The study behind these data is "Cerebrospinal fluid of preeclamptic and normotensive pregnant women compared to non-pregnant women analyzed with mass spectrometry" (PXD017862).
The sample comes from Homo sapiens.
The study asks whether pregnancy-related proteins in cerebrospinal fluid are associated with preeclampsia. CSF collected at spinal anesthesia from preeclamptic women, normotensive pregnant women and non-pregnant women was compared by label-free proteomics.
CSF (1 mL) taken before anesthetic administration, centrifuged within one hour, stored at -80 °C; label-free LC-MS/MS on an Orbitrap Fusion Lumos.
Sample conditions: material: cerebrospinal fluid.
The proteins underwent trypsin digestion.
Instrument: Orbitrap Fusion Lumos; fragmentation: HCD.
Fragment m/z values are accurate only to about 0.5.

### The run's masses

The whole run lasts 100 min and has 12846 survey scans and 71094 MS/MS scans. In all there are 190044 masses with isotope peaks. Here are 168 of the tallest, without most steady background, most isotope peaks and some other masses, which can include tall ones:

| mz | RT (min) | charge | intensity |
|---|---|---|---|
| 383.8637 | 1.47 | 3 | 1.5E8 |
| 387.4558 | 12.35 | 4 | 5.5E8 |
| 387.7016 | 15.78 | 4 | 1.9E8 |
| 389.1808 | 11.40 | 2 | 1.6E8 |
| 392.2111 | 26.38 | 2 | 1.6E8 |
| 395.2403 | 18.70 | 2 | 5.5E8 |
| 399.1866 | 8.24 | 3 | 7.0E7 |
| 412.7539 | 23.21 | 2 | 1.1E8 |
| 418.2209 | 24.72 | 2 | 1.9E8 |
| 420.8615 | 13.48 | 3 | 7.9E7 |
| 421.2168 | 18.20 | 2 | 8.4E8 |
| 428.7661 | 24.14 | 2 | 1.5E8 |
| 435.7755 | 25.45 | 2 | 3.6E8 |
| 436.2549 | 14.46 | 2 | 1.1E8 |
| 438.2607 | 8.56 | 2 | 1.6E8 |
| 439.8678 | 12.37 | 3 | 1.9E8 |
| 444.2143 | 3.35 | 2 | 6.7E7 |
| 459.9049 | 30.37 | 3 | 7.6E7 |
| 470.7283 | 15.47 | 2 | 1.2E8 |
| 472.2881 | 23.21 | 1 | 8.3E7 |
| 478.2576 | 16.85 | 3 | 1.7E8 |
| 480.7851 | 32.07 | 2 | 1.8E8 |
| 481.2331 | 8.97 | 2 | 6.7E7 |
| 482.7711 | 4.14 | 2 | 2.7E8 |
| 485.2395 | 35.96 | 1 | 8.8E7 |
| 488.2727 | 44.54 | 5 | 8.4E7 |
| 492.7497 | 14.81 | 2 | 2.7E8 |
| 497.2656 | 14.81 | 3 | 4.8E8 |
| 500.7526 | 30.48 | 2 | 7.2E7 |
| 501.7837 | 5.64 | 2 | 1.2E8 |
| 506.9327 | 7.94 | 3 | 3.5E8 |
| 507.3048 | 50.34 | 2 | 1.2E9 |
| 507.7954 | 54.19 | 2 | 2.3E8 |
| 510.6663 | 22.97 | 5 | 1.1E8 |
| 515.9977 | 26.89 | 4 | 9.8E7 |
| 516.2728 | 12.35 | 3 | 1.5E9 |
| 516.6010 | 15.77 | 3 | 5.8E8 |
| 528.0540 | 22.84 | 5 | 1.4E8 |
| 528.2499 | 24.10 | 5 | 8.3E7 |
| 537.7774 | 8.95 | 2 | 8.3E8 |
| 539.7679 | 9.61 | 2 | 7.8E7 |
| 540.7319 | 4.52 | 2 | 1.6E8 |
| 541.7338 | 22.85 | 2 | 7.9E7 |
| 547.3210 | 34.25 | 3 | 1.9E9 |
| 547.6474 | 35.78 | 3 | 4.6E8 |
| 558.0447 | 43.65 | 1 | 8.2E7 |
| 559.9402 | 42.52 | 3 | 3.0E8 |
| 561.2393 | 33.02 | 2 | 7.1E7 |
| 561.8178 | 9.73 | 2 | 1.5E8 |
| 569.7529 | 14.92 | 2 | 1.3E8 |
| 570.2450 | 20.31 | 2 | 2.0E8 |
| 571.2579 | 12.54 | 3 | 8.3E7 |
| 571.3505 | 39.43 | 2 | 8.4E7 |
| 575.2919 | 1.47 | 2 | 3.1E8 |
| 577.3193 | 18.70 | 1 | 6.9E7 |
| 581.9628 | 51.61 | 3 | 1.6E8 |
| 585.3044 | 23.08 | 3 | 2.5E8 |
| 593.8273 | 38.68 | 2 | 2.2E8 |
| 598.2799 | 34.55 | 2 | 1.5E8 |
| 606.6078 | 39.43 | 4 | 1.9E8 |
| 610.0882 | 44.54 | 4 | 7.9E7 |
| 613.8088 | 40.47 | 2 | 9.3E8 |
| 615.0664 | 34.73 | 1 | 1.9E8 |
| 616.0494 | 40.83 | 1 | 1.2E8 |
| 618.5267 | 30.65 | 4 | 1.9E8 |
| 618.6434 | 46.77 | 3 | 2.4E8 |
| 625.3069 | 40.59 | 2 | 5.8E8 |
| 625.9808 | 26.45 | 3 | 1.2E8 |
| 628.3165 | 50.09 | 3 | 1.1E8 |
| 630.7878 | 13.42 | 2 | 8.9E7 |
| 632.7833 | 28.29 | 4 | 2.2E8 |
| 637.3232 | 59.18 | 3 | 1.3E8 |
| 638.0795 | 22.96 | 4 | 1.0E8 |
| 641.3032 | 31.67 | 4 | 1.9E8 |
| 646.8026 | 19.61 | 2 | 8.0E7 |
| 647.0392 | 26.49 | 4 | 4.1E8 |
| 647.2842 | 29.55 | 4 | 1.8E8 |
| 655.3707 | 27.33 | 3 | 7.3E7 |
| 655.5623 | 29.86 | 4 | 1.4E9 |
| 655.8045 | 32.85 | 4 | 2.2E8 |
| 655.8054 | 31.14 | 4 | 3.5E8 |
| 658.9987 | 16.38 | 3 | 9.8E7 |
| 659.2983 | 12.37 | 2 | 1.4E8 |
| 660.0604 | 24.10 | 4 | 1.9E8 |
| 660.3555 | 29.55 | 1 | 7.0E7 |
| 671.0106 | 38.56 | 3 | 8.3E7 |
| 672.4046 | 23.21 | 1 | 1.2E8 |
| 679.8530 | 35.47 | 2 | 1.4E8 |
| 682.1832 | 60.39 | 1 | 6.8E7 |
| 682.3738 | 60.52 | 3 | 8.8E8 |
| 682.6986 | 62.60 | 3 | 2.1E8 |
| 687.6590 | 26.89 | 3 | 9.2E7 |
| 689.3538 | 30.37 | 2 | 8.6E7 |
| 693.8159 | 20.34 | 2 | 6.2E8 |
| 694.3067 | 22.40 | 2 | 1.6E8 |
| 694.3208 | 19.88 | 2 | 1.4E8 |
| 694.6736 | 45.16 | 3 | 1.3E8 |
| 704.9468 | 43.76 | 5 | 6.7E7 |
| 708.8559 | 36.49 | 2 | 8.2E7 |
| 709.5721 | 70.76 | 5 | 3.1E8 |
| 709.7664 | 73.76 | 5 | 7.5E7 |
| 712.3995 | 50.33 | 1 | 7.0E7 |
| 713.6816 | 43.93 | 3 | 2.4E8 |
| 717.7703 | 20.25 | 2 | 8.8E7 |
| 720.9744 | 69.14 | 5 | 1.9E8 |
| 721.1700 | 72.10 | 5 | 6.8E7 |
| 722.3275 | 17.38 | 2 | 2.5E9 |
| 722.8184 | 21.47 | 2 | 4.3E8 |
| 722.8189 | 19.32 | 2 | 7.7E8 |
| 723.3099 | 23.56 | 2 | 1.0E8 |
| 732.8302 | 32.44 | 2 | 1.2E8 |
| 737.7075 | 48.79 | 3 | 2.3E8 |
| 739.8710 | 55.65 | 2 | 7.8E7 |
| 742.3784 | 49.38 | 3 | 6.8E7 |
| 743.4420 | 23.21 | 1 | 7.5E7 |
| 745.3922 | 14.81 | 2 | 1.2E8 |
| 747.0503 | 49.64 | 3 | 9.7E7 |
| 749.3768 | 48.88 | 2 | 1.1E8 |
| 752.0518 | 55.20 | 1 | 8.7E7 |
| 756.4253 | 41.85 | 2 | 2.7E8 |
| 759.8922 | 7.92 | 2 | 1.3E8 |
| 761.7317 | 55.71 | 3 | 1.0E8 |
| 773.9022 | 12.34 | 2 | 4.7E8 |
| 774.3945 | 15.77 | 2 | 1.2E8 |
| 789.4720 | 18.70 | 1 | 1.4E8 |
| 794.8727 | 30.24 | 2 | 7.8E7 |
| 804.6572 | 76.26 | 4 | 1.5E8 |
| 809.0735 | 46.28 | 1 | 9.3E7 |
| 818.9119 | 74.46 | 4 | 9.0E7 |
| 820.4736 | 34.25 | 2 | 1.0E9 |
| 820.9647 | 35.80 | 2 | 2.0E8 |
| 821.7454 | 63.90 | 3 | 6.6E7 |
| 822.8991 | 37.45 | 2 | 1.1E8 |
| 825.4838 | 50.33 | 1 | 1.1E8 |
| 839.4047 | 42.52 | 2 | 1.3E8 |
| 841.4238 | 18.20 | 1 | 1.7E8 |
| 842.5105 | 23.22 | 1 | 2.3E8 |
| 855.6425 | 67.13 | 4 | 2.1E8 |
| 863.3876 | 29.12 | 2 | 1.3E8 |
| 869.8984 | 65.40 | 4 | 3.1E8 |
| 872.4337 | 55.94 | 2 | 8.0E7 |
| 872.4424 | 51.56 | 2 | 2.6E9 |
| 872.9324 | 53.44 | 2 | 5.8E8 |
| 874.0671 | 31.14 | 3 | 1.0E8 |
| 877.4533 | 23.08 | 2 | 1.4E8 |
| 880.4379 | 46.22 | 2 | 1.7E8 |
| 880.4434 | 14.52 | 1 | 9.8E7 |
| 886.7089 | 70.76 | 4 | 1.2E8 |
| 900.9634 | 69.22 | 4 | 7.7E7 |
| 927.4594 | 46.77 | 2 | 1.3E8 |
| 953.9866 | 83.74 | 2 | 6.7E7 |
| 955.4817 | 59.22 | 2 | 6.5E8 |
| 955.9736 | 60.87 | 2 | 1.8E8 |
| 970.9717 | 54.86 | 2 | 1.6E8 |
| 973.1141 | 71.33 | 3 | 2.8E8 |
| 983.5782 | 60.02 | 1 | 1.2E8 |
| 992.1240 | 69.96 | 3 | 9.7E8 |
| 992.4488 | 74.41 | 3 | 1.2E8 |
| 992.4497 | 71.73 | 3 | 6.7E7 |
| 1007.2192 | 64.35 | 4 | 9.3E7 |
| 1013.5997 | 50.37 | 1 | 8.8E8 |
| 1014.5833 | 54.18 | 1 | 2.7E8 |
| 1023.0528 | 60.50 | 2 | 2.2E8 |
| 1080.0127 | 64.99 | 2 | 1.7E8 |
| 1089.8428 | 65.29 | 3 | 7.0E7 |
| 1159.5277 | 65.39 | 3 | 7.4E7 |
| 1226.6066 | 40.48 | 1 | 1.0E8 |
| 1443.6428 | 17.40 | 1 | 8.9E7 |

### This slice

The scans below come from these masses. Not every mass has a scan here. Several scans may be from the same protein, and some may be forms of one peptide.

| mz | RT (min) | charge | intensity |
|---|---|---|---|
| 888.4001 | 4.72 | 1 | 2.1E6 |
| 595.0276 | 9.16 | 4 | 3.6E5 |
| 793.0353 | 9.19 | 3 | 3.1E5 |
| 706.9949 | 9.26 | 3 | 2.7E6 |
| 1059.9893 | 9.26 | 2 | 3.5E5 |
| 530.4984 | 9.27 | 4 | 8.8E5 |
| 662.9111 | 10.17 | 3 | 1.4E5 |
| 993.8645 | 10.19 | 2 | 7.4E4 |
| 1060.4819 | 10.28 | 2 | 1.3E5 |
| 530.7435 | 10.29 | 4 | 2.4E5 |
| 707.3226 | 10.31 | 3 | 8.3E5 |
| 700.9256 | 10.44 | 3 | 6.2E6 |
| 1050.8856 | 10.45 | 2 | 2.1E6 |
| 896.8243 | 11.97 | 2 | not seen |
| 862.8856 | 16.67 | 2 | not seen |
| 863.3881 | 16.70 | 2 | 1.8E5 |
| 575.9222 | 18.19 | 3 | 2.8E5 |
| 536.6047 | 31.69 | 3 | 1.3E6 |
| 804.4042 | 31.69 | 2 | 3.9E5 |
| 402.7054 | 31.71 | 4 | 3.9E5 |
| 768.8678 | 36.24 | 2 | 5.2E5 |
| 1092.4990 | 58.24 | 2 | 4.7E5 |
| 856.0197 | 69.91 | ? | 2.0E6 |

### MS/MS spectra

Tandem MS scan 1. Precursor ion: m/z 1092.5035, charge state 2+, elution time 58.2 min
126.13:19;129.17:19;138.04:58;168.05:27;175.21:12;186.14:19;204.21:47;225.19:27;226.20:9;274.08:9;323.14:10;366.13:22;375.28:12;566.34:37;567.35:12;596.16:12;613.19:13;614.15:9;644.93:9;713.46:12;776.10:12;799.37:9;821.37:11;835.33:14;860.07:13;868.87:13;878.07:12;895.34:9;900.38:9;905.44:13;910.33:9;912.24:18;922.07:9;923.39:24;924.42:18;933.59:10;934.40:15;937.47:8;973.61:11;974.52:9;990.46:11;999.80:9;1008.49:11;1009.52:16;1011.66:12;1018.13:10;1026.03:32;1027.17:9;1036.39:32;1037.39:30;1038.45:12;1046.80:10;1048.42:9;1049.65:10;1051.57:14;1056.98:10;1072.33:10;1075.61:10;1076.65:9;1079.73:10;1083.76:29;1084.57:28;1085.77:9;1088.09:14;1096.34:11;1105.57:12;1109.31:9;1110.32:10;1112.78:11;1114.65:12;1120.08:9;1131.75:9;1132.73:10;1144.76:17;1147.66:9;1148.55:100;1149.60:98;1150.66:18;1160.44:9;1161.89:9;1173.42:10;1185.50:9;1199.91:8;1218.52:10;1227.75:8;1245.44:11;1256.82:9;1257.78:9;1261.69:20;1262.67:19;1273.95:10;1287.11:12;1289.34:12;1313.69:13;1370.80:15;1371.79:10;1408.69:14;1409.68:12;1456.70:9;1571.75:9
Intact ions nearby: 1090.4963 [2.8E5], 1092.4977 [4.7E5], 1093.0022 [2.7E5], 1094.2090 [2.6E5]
Annotation: y1 +R at 175.21 | y3 +AE at 375.28 | y9 at 1051.57 | y10 +P at 1148.55 | y11 +I at 1261.69 | y12 +F at 1408.69 | y13 +Y at 1571.75 | b2 +HS at 225.19 | b6 at 613.19 | b8 +YF at 923.39 | b9 +I at 1036.39 | a8 at 895.34 | a9 at 1008.49 | a10 at 1105.57 | b8-H2O or b16++ at 905.44 | prec-H2O++ at 1083.76 | y11 13C at 1262.67 | y12 13C at 1409.68
Putative IDs:
* HSASDDYFIPSQ(+0.98)AFLEAER, probability 0.85
Protein: SPARC-like protein 1 (SPARCL1, Q14515)

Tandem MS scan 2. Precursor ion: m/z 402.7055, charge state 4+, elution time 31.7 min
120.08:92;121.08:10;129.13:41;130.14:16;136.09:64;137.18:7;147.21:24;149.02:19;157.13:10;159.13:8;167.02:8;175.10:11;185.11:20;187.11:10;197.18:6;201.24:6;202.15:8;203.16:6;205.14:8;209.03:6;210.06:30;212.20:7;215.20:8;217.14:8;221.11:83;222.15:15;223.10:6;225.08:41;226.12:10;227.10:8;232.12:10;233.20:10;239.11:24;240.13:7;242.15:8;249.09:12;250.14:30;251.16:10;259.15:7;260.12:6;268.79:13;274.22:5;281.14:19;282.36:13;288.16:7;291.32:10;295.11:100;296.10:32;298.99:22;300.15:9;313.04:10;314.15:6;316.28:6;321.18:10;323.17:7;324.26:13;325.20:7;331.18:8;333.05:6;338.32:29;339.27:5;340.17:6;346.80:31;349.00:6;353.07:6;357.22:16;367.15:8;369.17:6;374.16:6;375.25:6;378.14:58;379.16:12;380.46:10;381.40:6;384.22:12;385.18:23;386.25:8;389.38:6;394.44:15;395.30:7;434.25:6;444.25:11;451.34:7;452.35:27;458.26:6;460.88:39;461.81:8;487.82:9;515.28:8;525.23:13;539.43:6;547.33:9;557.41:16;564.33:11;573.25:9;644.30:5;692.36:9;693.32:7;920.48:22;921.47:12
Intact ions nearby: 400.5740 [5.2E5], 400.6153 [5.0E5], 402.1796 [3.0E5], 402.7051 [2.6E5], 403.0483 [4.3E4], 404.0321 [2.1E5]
Annotation: y1 +K at 147.21 | y2 +C at 250.14 | y3 +A at 321.18 | y4 +G at 378.14 | y5 +F at 525.23 | b3 +KGH at 323.17 | b4 +Q at 451.34 | b5 +L at 564.33 | b6 +Q at 692.36 | b6++ at 346.80 | b8 +LD at 920.48 | b8++ at 460.88 | b11++ +YFG at 644.30 | y1-H2O at 129.13 | y2-H2O at 232.12 | b4-NH3 at 434.25 | b5-NH3 at 547.33 | a3 at 295.11 | F immonium at 120.08 | Y immonium at 136.09 | y4 13C at 379.16 | b8 13C at 921.47
Putative IDs:
* KGHQLQLDYFGACK, probability 0.99
Protein: SPARC-like protein 1 (SPARCL1, Q14515)

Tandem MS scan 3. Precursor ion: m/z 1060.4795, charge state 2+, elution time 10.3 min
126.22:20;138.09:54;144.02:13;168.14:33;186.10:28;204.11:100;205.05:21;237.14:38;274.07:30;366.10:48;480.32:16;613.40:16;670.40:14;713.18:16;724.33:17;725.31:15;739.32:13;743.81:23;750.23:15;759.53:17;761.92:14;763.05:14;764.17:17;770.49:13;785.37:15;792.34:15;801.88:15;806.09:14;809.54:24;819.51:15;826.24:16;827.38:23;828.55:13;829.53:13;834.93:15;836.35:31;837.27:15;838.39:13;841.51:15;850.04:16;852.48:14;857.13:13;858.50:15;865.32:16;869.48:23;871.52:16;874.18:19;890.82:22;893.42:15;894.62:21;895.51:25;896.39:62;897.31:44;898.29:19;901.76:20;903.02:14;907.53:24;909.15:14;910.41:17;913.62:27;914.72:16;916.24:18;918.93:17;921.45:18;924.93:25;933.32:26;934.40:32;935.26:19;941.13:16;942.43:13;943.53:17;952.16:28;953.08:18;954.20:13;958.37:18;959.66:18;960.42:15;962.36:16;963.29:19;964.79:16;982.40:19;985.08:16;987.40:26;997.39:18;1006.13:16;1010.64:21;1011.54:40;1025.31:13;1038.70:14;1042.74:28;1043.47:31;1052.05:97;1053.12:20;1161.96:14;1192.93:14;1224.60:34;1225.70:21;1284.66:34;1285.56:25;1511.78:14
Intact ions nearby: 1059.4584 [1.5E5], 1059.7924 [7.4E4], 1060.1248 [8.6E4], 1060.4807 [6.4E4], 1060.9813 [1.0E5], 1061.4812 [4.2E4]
Annotation: y5 at 613.40 | y8 +PGE at 896.39 | y9 +E at 1025.31 | y12 +GTT at 1284.66 | y14 +NI at 1511.78 | y17++ +ENE at 942.43 | b2 +VH at 237.14 | b3 +E at 366.10 | b4 +N at 480.32 | b7 +ENI at 836.35 | b8 +G at 893.42 | b11 +TTE at 1224.60 | y6-H2O at 724.33 | a8 at 865.32 | b7 13C at 837.27 | y8 13C at 897.31 | b11 13C at 1225.70 | y12 13C at 1285.56
Putative IDs:
* VHENENIGTTEPGEHQ(+0.98)EAK, probability 0.95
Protein: SPARC-like protein 1 (SPARCL1, Q14515)

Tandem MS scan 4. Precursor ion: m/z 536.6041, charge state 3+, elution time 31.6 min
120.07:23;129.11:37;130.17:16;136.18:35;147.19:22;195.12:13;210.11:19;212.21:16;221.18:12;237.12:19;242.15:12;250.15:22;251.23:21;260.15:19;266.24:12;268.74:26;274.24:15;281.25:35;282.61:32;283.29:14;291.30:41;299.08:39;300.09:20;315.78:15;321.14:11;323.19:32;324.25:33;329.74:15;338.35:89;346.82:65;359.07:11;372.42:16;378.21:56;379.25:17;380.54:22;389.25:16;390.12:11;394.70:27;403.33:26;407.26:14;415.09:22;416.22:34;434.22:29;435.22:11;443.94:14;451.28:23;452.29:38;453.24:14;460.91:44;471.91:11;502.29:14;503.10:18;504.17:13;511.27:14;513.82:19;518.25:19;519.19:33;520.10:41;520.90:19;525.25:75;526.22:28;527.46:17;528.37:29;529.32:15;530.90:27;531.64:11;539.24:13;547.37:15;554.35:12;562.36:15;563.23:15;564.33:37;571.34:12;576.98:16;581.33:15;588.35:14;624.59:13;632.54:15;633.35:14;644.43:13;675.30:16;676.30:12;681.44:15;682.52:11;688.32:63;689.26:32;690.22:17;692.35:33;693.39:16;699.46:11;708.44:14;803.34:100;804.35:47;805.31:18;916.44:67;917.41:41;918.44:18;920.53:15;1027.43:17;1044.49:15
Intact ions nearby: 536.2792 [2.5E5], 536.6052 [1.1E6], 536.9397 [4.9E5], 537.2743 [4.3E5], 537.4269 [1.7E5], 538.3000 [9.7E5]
Same neutral mass as scan 2, at another charge and at about the same time. Recurring here: that scan's b8, b8++, b11++, y1, y2, y3, y4 and y5.
Annotation: y1 +K at 147.19 | y2 +C at 250.15 | y3 +A at 321.14 | y4 +G at 378.21 | y5 +F at 525.25 | y6 +Y at 688.32 | y7 +D at 803.34 | y8 +L at 916.44 | y9 +Q at 1044.49 | b3 +KGH at 323.19 | b4 +Q at 451.28 | b5 +L at 564.33 | b5++ at 282.61 | b6 +Q at 692.35 | b6++ at 346.82 | b7++ +L at 403.33 | b8 +D at 920.53 | b8++ at 460.91 | b11++ +YFG at 644.43 | y1-H2O at 129.11 | b4-NH3 at 434.22 | F immonium at 120.07 | Y immonium at 136.18 | y4 13C at 379.25 | b4-NH3 13C at 435.22 | y5 13C at 526.22 | y6 13C at 689.26 | b6 13C at 693.39 | y7 13C at 804.35 | y8 13C at 917.41
Putative IDs:
* KGHQLQLDYFGACK, probability 0.99
Protein: SPARC-like protein 1 (SPARCL1, Q14515)

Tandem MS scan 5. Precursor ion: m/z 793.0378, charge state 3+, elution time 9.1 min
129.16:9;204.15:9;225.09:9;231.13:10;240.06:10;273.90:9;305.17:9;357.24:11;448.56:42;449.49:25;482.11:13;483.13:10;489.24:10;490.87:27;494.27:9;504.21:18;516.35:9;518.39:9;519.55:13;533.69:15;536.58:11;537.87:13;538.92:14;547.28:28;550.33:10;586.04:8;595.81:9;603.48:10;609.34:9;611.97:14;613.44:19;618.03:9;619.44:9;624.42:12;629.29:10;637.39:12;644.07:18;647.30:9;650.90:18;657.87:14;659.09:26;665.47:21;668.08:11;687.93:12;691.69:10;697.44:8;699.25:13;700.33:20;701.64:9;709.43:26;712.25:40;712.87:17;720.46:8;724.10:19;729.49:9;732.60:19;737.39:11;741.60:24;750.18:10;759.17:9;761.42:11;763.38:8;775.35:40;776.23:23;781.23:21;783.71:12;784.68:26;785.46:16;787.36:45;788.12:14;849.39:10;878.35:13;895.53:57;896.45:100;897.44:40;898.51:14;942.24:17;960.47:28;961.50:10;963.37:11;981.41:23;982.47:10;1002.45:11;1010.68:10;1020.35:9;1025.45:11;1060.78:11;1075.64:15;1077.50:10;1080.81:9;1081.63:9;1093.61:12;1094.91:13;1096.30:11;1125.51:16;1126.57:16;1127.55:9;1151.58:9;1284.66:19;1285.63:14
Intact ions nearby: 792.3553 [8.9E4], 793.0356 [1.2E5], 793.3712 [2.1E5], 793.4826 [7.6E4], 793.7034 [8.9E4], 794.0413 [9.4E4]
Against scan 3, this peptide measures about 257.15 Da heavier. The peaks in common include that scan's y5, y8, y9 and y12. Shifted by that mass: that scan's b2 to 494.27 (b4 here), b4 to 737.39 (b6 here), b7 to 1093.61 (b9 here).
Annotation: y5 at 613.44 | y8 +PGE at 896.45 | y9 +E at 1025.45 | y10 +T at 1126.57 | y12 +GT at 1284.66 | y19++ at 1060.78 | b3 +EKV at 357.24 | b4 +H at 494.27 | b6 +EN at 737.39 | b8++ +EN at 490.87 | b9 +I at 1093.61 | b13++ at 741.60 | b19++ at 1080.81 | prec-H2O+++ at 787.36 | y8 13C at 897.44 | y10 13C at 1127.55 | y12 13C at 1285.63
Putative IDs:
* EKVHENENIGTTEPGEHQ(+0.98)EAK, probability 0.90
Protein: SPARC-like protein 1 (SPARCL1, Q14515)

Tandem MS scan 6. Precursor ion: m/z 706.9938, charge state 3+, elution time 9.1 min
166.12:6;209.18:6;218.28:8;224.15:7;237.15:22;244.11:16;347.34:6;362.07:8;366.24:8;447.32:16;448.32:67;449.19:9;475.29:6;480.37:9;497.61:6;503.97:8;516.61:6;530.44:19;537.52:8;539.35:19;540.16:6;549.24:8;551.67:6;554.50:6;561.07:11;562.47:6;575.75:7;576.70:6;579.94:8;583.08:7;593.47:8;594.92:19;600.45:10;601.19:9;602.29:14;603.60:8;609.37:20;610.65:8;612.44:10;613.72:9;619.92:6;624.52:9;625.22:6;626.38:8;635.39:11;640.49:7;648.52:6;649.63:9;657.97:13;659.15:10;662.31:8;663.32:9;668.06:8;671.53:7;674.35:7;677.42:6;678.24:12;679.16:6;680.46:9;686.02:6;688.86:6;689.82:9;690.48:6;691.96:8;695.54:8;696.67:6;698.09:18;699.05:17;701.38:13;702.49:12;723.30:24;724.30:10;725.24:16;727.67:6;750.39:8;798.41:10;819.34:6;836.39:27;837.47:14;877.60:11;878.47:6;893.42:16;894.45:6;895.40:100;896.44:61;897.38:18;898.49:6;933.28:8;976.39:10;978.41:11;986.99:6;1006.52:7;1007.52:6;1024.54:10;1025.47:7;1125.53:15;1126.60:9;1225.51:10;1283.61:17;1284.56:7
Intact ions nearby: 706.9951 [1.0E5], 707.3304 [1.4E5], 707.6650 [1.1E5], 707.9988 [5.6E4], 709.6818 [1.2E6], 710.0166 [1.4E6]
Against scan 3, the neutral mass is about 0.98 Da lighter. Recurring here: that scan's b2, b3, b4, b7 and b8.
Annotation: y2 +AK at 218.28 | y3 +E at 347.34 | y4 +Q at 475.29 | y5 +H at 612.44 | y7 +GE at 798.41 | y8 +P at 895.40 | y8++ at 448.32 | y9 +E at 1024.54 | y10 +T at 1125.53 | y11++ +T at 613.72 | y12 +G at 1283.61 | y16++ at 877.60 | b2 +VH at 237.15 | b3 +E at 366.24 | b4 +N at 480.37 | b5 +E at 609.37 | b6 +N at 723.30 | b7 +I at 836.39 | b8 +G at 893.42 | b8++ at 447.32 | b18++ at 986.99 | y9-H2O at 1006.52 | b7-NH3 at 819.34 | b10-H2O++ at 539.35 | a2 at 209.18 | b13++ or y13-H2O++ at 689.82 | b7 13C at 837.47 | b8 13C at 894.45 | y8 13C at 896.44 | y9 13C at 1025.47 | y10 13C at 1126.60 | y12 13C at 1284.56
Putative IDs:
* VHENENIGTTEPGEHQEAK, probability 0.99
Protein: SPARC-like protein 1 (SPARCL1, Q14515)

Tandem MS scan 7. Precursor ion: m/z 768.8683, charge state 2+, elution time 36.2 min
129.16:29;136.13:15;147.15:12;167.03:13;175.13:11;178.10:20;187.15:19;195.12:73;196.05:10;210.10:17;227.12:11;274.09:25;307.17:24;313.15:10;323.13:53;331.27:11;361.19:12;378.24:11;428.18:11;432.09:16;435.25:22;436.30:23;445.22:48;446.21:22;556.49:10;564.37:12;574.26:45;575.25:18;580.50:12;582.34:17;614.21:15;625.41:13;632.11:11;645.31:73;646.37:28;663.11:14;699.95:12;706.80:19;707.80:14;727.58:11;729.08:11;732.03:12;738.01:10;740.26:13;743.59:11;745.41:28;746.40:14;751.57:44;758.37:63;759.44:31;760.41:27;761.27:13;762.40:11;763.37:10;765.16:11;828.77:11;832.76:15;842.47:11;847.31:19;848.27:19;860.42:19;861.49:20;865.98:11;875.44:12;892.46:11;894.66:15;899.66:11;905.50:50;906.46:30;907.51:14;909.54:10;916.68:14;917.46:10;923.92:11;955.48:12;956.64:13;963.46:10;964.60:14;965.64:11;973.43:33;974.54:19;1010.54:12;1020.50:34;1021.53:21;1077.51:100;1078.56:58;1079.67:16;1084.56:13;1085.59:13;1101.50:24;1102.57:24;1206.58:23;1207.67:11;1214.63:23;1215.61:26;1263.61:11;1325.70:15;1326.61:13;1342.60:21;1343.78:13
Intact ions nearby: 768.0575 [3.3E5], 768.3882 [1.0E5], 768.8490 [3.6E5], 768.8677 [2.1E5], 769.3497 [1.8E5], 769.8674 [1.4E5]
Against scan 4, the neutral mass is about 71.07 Da lighter. Recurring here: that scan's y1. Shifted by that mass: that scan's y4 to 307.17 (y2 here), y9 to 973.43 (y8 here).
Annotation: y1 +K at 147.15 | y2 +C(+57.02) at 307.17 | y3 +A at 378.24 | y4 +G at 435.25 | y5 +F at 582.34 | y6 +Y at 745.41 | y7 +D at 860.42 | y8 +L at 973.43 | y9 +Q at 1101.50 | y10 +L at 1214.63 | y11 +Q at 1342.60 | b2 +GH at 195.12 | b3 +Q at 323.13 | b4 +L at 436.30 | b5 +Q at 564.37 | b8 +LDY at 955.48 | b9 +F at 1102.57 | y1-H2O at 129.16 | y3-NH3 at 361.19 | b9-H2O at 1084.56 | a2 at 167.03 | Y immonium at 136.13 | y6 13C at 746.40 | y8 13C at 974.54 | y11 13C at 1343.78
Putative IDs:
* GHQLQLDYFGAC(+57.02)K, probability 0.99
Protein: SPARC-like protein 1 (SPARCL1, Q14515)

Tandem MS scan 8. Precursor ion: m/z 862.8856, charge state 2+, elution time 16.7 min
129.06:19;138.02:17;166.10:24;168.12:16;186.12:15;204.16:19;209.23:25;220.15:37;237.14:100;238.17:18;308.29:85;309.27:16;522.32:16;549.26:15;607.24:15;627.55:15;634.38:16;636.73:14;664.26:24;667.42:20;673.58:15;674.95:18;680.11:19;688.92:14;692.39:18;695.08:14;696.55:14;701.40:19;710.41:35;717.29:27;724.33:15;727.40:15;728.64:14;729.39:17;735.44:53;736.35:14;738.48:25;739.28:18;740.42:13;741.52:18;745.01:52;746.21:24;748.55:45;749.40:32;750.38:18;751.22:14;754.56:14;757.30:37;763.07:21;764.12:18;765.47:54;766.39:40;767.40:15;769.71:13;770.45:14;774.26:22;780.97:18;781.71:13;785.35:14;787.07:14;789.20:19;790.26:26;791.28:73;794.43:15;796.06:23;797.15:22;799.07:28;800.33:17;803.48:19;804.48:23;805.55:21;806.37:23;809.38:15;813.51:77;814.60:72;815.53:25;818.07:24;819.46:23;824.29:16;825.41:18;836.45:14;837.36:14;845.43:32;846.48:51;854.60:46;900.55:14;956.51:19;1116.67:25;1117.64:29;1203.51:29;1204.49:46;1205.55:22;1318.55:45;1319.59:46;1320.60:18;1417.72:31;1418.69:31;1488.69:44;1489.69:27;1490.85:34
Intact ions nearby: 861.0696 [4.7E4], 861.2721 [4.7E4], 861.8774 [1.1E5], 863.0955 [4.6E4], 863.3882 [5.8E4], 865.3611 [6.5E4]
Annotation: y5 at 738.48 | y6 +S at 825.41 | y7 +M at 956.51 | y9 +SC(+57.02) at 1203.51 | y10 +D at 1318.55 | y11 +V at 1417.72 | y12 +A at 1488.69 | y12++ at 745.01 | y13++ +H at 813.51 | b2 +VH at 237.14 | b3 +A at 308.29 | b5 +VD at 522.32 | a2 at 209.23 | y10 13C at 1319.59 | y11 13C at 1418.69 | y12 13C at 1489.69
Putative IDs:
* VHAVDSC(+57.02)MSFQC(+57.02)KR, probability 0.99
Protein: SPARC-like protein 1 (SPARCL1, Q14515)

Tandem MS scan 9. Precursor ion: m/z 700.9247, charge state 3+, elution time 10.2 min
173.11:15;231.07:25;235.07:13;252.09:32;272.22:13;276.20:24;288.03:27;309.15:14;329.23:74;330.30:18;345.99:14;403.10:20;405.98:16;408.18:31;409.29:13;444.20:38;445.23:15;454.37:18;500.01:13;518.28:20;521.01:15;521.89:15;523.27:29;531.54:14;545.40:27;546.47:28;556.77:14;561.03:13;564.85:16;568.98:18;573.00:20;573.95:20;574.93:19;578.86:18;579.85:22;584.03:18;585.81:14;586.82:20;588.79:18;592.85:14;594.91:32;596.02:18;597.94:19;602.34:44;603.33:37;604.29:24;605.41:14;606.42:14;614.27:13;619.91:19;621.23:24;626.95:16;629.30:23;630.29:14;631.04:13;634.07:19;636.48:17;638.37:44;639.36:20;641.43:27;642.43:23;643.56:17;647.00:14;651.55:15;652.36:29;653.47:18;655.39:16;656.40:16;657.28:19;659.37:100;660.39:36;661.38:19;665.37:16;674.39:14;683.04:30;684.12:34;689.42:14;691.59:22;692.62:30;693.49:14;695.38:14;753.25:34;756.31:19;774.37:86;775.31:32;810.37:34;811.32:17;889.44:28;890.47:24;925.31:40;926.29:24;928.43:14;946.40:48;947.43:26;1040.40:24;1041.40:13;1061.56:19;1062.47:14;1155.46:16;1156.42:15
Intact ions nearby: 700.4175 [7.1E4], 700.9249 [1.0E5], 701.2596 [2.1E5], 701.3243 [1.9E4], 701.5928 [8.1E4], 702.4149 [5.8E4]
Annotation: y2 +PR at 272.22 | y3 +G at 329.23 | y4 +D at 444.20 | y5 +T at 545.40 | y6 +G at 602.34 | y7 +G at 659.37 | y8 +D at 774.37 | y9 +D at 889.44 | y10 +G at 946.40 | y11++ +D at 531.54 | y12++ +D at 588.79 | b2 +NH at 252.09 | b3 +G at 309.15 | b4 +V at 408.18 | b5 +D at 523.27 | b6 +D at 638.37 | b7 +D at 753.25 | b8 +G at 810.37 | b9 +D at 925.31 | b10 +D at 1040.40 | b10++ at 521.01 | b11 +D at 1155.46 | b2-NH3 at 235.07 | b6-NH3 at 621.23 | y4 13C at 445.23 | b6 13C at 639.36 | y7 13C at 660.39 | y8 13C at 775.31 | b8 13C at 811.32 | b9 13C at 926.29 | y10 13C at 947.43 | b10 13C at 1041.40
Putative IDs:
* NHGVDDDGDDDGDDGGTDGPR, probability 0.99
Protein: SPARC-like protein 1 (SPARCL1, Q14515)

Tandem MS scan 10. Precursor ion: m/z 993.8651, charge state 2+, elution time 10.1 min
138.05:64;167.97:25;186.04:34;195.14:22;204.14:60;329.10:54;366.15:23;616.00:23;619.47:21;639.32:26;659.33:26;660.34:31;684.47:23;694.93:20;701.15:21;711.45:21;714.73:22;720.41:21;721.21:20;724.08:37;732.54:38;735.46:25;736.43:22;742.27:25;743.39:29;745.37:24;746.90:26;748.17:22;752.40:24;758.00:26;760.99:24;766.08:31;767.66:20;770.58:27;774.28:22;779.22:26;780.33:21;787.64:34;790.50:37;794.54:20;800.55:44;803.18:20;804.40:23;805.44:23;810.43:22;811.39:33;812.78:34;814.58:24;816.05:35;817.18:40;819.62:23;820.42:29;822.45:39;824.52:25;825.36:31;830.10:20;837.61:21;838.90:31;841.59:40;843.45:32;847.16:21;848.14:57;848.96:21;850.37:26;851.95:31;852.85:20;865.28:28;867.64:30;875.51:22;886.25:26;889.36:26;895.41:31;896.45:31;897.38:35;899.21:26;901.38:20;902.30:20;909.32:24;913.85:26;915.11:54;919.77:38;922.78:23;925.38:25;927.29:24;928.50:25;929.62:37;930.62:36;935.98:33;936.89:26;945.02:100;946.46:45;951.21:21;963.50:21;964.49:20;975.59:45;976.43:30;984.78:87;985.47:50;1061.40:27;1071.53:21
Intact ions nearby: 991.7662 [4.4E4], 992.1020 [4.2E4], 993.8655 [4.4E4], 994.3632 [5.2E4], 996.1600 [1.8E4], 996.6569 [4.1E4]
Compared with scan 9, the neutral mass is about 114.04 Da lighter. Recurring here: scan 9's y3, y7, y8, y9 and y10. Shifted by that mass: scan 9's b3 to 195.14 (b2 here), b7 to 639.32 (b6 here), b9 to 811.39 (b8 here).
Annotation: y3 +GPR at 329.10 | y7 at 659.33 | y8 +D at 774.28 | y9 +D at 889.36 | y10 +G at 946.46 | y11 +D at 1061.40 | y15++ at 732.54 | y19++ at 925.38 | b2 +HG at 195.14 | b6 at 639.32 | b8 +GD at 811.39 | prec-H2O++ at 984.78
Putative IDs:
* HGVDDDGDDDGDDGGTDGPR, probability 0.99
Protein: SPARC-like protein 1 (SPARCL1, Q14515)

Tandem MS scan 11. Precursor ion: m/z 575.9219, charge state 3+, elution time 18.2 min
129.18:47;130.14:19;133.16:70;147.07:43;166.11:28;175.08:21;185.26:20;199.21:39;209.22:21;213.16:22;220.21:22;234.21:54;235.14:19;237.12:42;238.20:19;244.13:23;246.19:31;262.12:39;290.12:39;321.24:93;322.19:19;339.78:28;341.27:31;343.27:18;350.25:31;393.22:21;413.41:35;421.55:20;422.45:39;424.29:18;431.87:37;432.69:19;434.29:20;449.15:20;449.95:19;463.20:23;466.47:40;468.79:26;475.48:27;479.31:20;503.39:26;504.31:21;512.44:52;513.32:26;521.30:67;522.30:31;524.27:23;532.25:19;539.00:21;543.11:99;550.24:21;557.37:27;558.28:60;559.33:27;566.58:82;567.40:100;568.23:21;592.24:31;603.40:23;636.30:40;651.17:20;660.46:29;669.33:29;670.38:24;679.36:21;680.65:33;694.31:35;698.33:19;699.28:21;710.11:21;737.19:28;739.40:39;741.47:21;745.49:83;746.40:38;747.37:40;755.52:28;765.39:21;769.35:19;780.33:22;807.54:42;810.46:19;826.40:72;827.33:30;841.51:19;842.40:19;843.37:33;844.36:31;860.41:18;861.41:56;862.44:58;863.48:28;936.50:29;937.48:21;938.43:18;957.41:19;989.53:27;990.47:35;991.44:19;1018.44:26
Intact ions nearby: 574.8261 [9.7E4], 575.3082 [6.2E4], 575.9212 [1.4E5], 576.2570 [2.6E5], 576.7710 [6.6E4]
Annotation: y1 +R at 175.08 | y3 +C(+57.02)K at 463.20 | y4 +Q(+0.98) at 592.24 | y5 +F at 739.40 | y6 +S at 826.40 | y7 +M at 957.41 | y7++ at 479.31 | y10++ +DSC(+57.02) at 660.46 | y11++ +V at 710.11 | y12++ +A at 745.49 | y13+++ +H at 543.11 | b2 +VH at 237.12 | b7 at 769.35 | a2 at 209.22 | y6 13C at 827.33
Putative IDs:
* VHAVDSC(+57.02)MSFQ(+0.98)C(+57.02)KR, probability 0.99
Protein: SPARC-like protein 1 (SPARCL1, Q14515)

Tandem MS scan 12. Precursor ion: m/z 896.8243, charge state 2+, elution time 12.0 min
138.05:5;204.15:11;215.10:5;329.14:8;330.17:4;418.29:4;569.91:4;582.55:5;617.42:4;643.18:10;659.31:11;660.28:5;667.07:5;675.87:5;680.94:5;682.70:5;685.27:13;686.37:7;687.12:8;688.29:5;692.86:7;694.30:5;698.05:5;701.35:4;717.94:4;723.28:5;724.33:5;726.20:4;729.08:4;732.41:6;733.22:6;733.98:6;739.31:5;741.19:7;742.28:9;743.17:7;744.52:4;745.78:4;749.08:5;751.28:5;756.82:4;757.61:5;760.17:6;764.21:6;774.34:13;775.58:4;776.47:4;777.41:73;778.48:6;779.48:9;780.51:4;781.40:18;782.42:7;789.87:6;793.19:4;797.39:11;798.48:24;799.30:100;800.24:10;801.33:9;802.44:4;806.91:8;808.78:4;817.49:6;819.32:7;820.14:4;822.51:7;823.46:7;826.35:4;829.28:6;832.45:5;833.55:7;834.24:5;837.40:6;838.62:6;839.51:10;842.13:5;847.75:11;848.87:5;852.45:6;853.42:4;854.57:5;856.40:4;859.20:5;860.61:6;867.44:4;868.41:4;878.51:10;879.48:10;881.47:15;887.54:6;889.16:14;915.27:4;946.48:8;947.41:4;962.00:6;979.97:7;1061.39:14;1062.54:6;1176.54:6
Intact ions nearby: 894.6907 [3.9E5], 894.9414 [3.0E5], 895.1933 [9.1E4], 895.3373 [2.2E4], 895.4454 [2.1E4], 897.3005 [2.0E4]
Relative to scan 10, the neutral mass is about 194.08 Da lighter. Shared peaks include scan 10's y3, y7, y8, y10 and y11.
Annotation: y3 +GPR at 329.14 | y7 at 659.31 | y8 +D at 774.34 | y10 +GD at 946.48 | y11 +D at 1061.39 | y17++ at 847.75 | b2 +VD at 215.10 | b3 +D at 330.17 | b8-H2O at 829.28 | a8 at 819.32 | y7 13C at 660.28 | y10 13C at 947.41 | y11 13C at 1062.54
Putative IDs:
* VDDDGDDDGDDGGTDGPR, probability 0.90
Protein: SPARC-like protein 1 (SPARCL1, Q14515)

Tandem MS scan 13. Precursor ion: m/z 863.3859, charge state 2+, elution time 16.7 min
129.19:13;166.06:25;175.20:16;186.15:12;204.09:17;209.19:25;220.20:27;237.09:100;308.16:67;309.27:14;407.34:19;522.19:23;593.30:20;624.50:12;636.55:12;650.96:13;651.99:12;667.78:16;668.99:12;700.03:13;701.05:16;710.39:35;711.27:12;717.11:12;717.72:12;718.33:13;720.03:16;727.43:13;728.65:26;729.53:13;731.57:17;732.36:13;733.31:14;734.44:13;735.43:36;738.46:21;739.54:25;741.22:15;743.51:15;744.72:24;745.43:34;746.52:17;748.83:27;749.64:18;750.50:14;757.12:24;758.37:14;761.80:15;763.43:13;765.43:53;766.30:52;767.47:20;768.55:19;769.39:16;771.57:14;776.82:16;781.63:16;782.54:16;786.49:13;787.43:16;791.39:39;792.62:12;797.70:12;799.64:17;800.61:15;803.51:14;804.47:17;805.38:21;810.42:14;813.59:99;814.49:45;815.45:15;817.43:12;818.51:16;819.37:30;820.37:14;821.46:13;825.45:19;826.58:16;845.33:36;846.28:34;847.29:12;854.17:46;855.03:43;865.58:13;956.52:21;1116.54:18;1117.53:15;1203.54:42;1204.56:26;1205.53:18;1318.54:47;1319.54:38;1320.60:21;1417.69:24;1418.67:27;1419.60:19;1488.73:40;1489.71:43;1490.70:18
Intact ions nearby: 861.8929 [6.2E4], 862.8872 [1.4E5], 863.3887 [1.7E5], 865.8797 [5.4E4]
Annotation: y1 +R at 175.20 | y5 at 738.46 | y6 +S at 825.45 | y7 +M at 956.52 | y9 +SC(+57.02) at 1203.54 | y10 +D at 1318.54 | y11 +V at 1417.69 | y12 +A at 1488.73 | y13++ +H at 813.59 | b2 +VH at 237.09 | b3 +A at 308.16 | b4 +V at 407.34 | b5 +D at 522.19 | a2 at 209.19 | y8 or b10-H2O at 1116.54 | prec-H2O++ at 854.17 | y9 13C at 1204.56 | y10 13C at 1319.54 | y12 13C at 1489.71
Putative IDs:
* VHAVDSC(+57.02)MSFQC(+57.02)KR with an M+1 precursor, probability 0.99
Protein: SPARC-like protein 1 (SPARCL1, Q14515)

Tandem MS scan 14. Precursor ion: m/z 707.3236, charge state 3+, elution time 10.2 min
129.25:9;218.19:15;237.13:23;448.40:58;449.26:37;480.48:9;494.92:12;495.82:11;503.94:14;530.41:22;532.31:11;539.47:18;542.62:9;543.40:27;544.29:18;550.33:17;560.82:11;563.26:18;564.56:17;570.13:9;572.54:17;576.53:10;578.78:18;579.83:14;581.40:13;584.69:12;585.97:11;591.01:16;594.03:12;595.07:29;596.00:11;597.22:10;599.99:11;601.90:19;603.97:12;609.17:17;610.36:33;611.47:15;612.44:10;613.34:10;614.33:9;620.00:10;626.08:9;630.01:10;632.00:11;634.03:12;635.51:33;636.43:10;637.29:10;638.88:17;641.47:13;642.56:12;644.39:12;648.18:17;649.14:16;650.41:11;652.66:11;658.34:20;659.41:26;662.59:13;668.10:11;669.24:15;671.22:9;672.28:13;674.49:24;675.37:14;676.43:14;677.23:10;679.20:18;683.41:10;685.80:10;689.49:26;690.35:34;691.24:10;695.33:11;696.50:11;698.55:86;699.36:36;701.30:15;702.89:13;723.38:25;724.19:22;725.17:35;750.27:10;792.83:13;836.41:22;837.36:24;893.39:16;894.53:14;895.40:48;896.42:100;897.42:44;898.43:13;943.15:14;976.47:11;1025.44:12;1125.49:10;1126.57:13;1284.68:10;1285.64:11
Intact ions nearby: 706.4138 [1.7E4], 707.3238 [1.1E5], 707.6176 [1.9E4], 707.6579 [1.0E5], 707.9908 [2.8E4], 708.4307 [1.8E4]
The same neutral mass as scan 3, in a different charge state and at about the same time. Recurring here: that scan's b2, b7, b8, y8, y9 and y12.
Annotation: y2 +AK at 218.19 | y8 at 896.42 | y9 +E at 1025.44 | y10 +T at 1126.57 | y12 +GT at 1284.68 | b2 +VH at 237.13 | b5 +ENE at 609.17 | b6 +N at 723.38 | b7 +I at 836.41 | b8 +G at 893.39 | y8 13C at 897.42
Putative IDs:
* VHENENIGTTEPGEHQ(+0.98)EAK, probability 0.90
Protein: SPARC-like protein 1 (SPARCL1, Q14515)

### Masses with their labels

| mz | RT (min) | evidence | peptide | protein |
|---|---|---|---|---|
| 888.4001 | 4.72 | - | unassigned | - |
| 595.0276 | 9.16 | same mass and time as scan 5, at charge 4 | EKVHENENIGTTEPGEHQ(+0.98)EAK | SPARCL1 |
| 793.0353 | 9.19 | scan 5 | EKVHENENIGTTEPGEHQ(+0.98)EAK | SPARCL1 |
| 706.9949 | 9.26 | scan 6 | VHENENIGTTEPGEHQEAK | SPARCL1 |
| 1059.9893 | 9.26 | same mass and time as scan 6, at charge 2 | VHENENIGTTEPGEHQEAK | SPARCL1 |
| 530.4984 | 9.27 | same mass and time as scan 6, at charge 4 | VHENENIGTTEPGEHQEAK | SPARCL1 |
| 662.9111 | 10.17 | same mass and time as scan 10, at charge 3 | HGVDDDGDDDGDDGGTDGPR | SPARCL1 |
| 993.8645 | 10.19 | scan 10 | HGVDDDGDDDGDDGGTDGPR | SPARCL1 |
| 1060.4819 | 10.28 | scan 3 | VHENENIGTTEPGEHQ(+0.98)EAK | SPARCL1 |
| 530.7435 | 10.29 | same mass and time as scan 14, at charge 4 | VHENENIGTTEPGEHQ(+0.98)EAK | SPARCL1 |
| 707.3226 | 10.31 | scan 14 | VHENENIGTTEPGEHQ(+0.98)EAK | SPARCL1 |
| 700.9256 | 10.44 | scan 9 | NHGVDDDGDDDGDDGGTDGPR | SPARCL1 |
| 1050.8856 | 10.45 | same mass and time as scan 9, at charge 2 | NHGVDDDGDDDGDDGGTDGPR | SPARCL1 |
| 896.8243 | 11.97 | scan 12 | VDDDGDDDGDDGGTDGPR | SPARCL1 |
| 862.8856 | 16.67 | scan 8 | VHAVDSC(+57.02)MSFQC(+57.02)KR | SPARCL1 |
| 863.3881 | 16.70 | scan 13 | VHAVDSC(+57.02)MSFQC(+57.02)KR with an M+1 precursor | SPARCL1 |
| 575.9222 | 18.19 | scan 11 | VHAVDSC(+57.02)MSFQ(+0.98)C(+57.02)KR | SPARCL1 |
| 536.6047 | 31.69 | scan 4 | KGHQLQLDYFGACK | SPARCL1 |
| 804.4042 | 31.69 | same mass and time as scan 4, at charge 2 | KGHQLQLDYFGACK | SPARCL1 |
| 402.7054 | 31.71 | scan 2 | KGHQLQLDYFGACK | SPARCL1 |
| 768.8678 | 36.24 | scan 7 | GHQLQLDYFGAC(+57.02)K | SPARCL1 |
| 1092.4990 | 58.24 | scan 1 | HSASDDYFIPSQ(+0.98)AFLEAER | SPARCL1 |
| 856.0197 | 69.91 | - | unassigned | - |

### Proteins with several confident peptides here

- Scans 1, 2, 3, 4, 5, 6, 7, 8, 9, 10, 11, 12, 13 and 14: 9 peptides of SPARC-like protein 1 (SPARCL1, Q14515). These scans cover residues 334-373, 388-408, 427-440 and 497-510 of its 664 residues.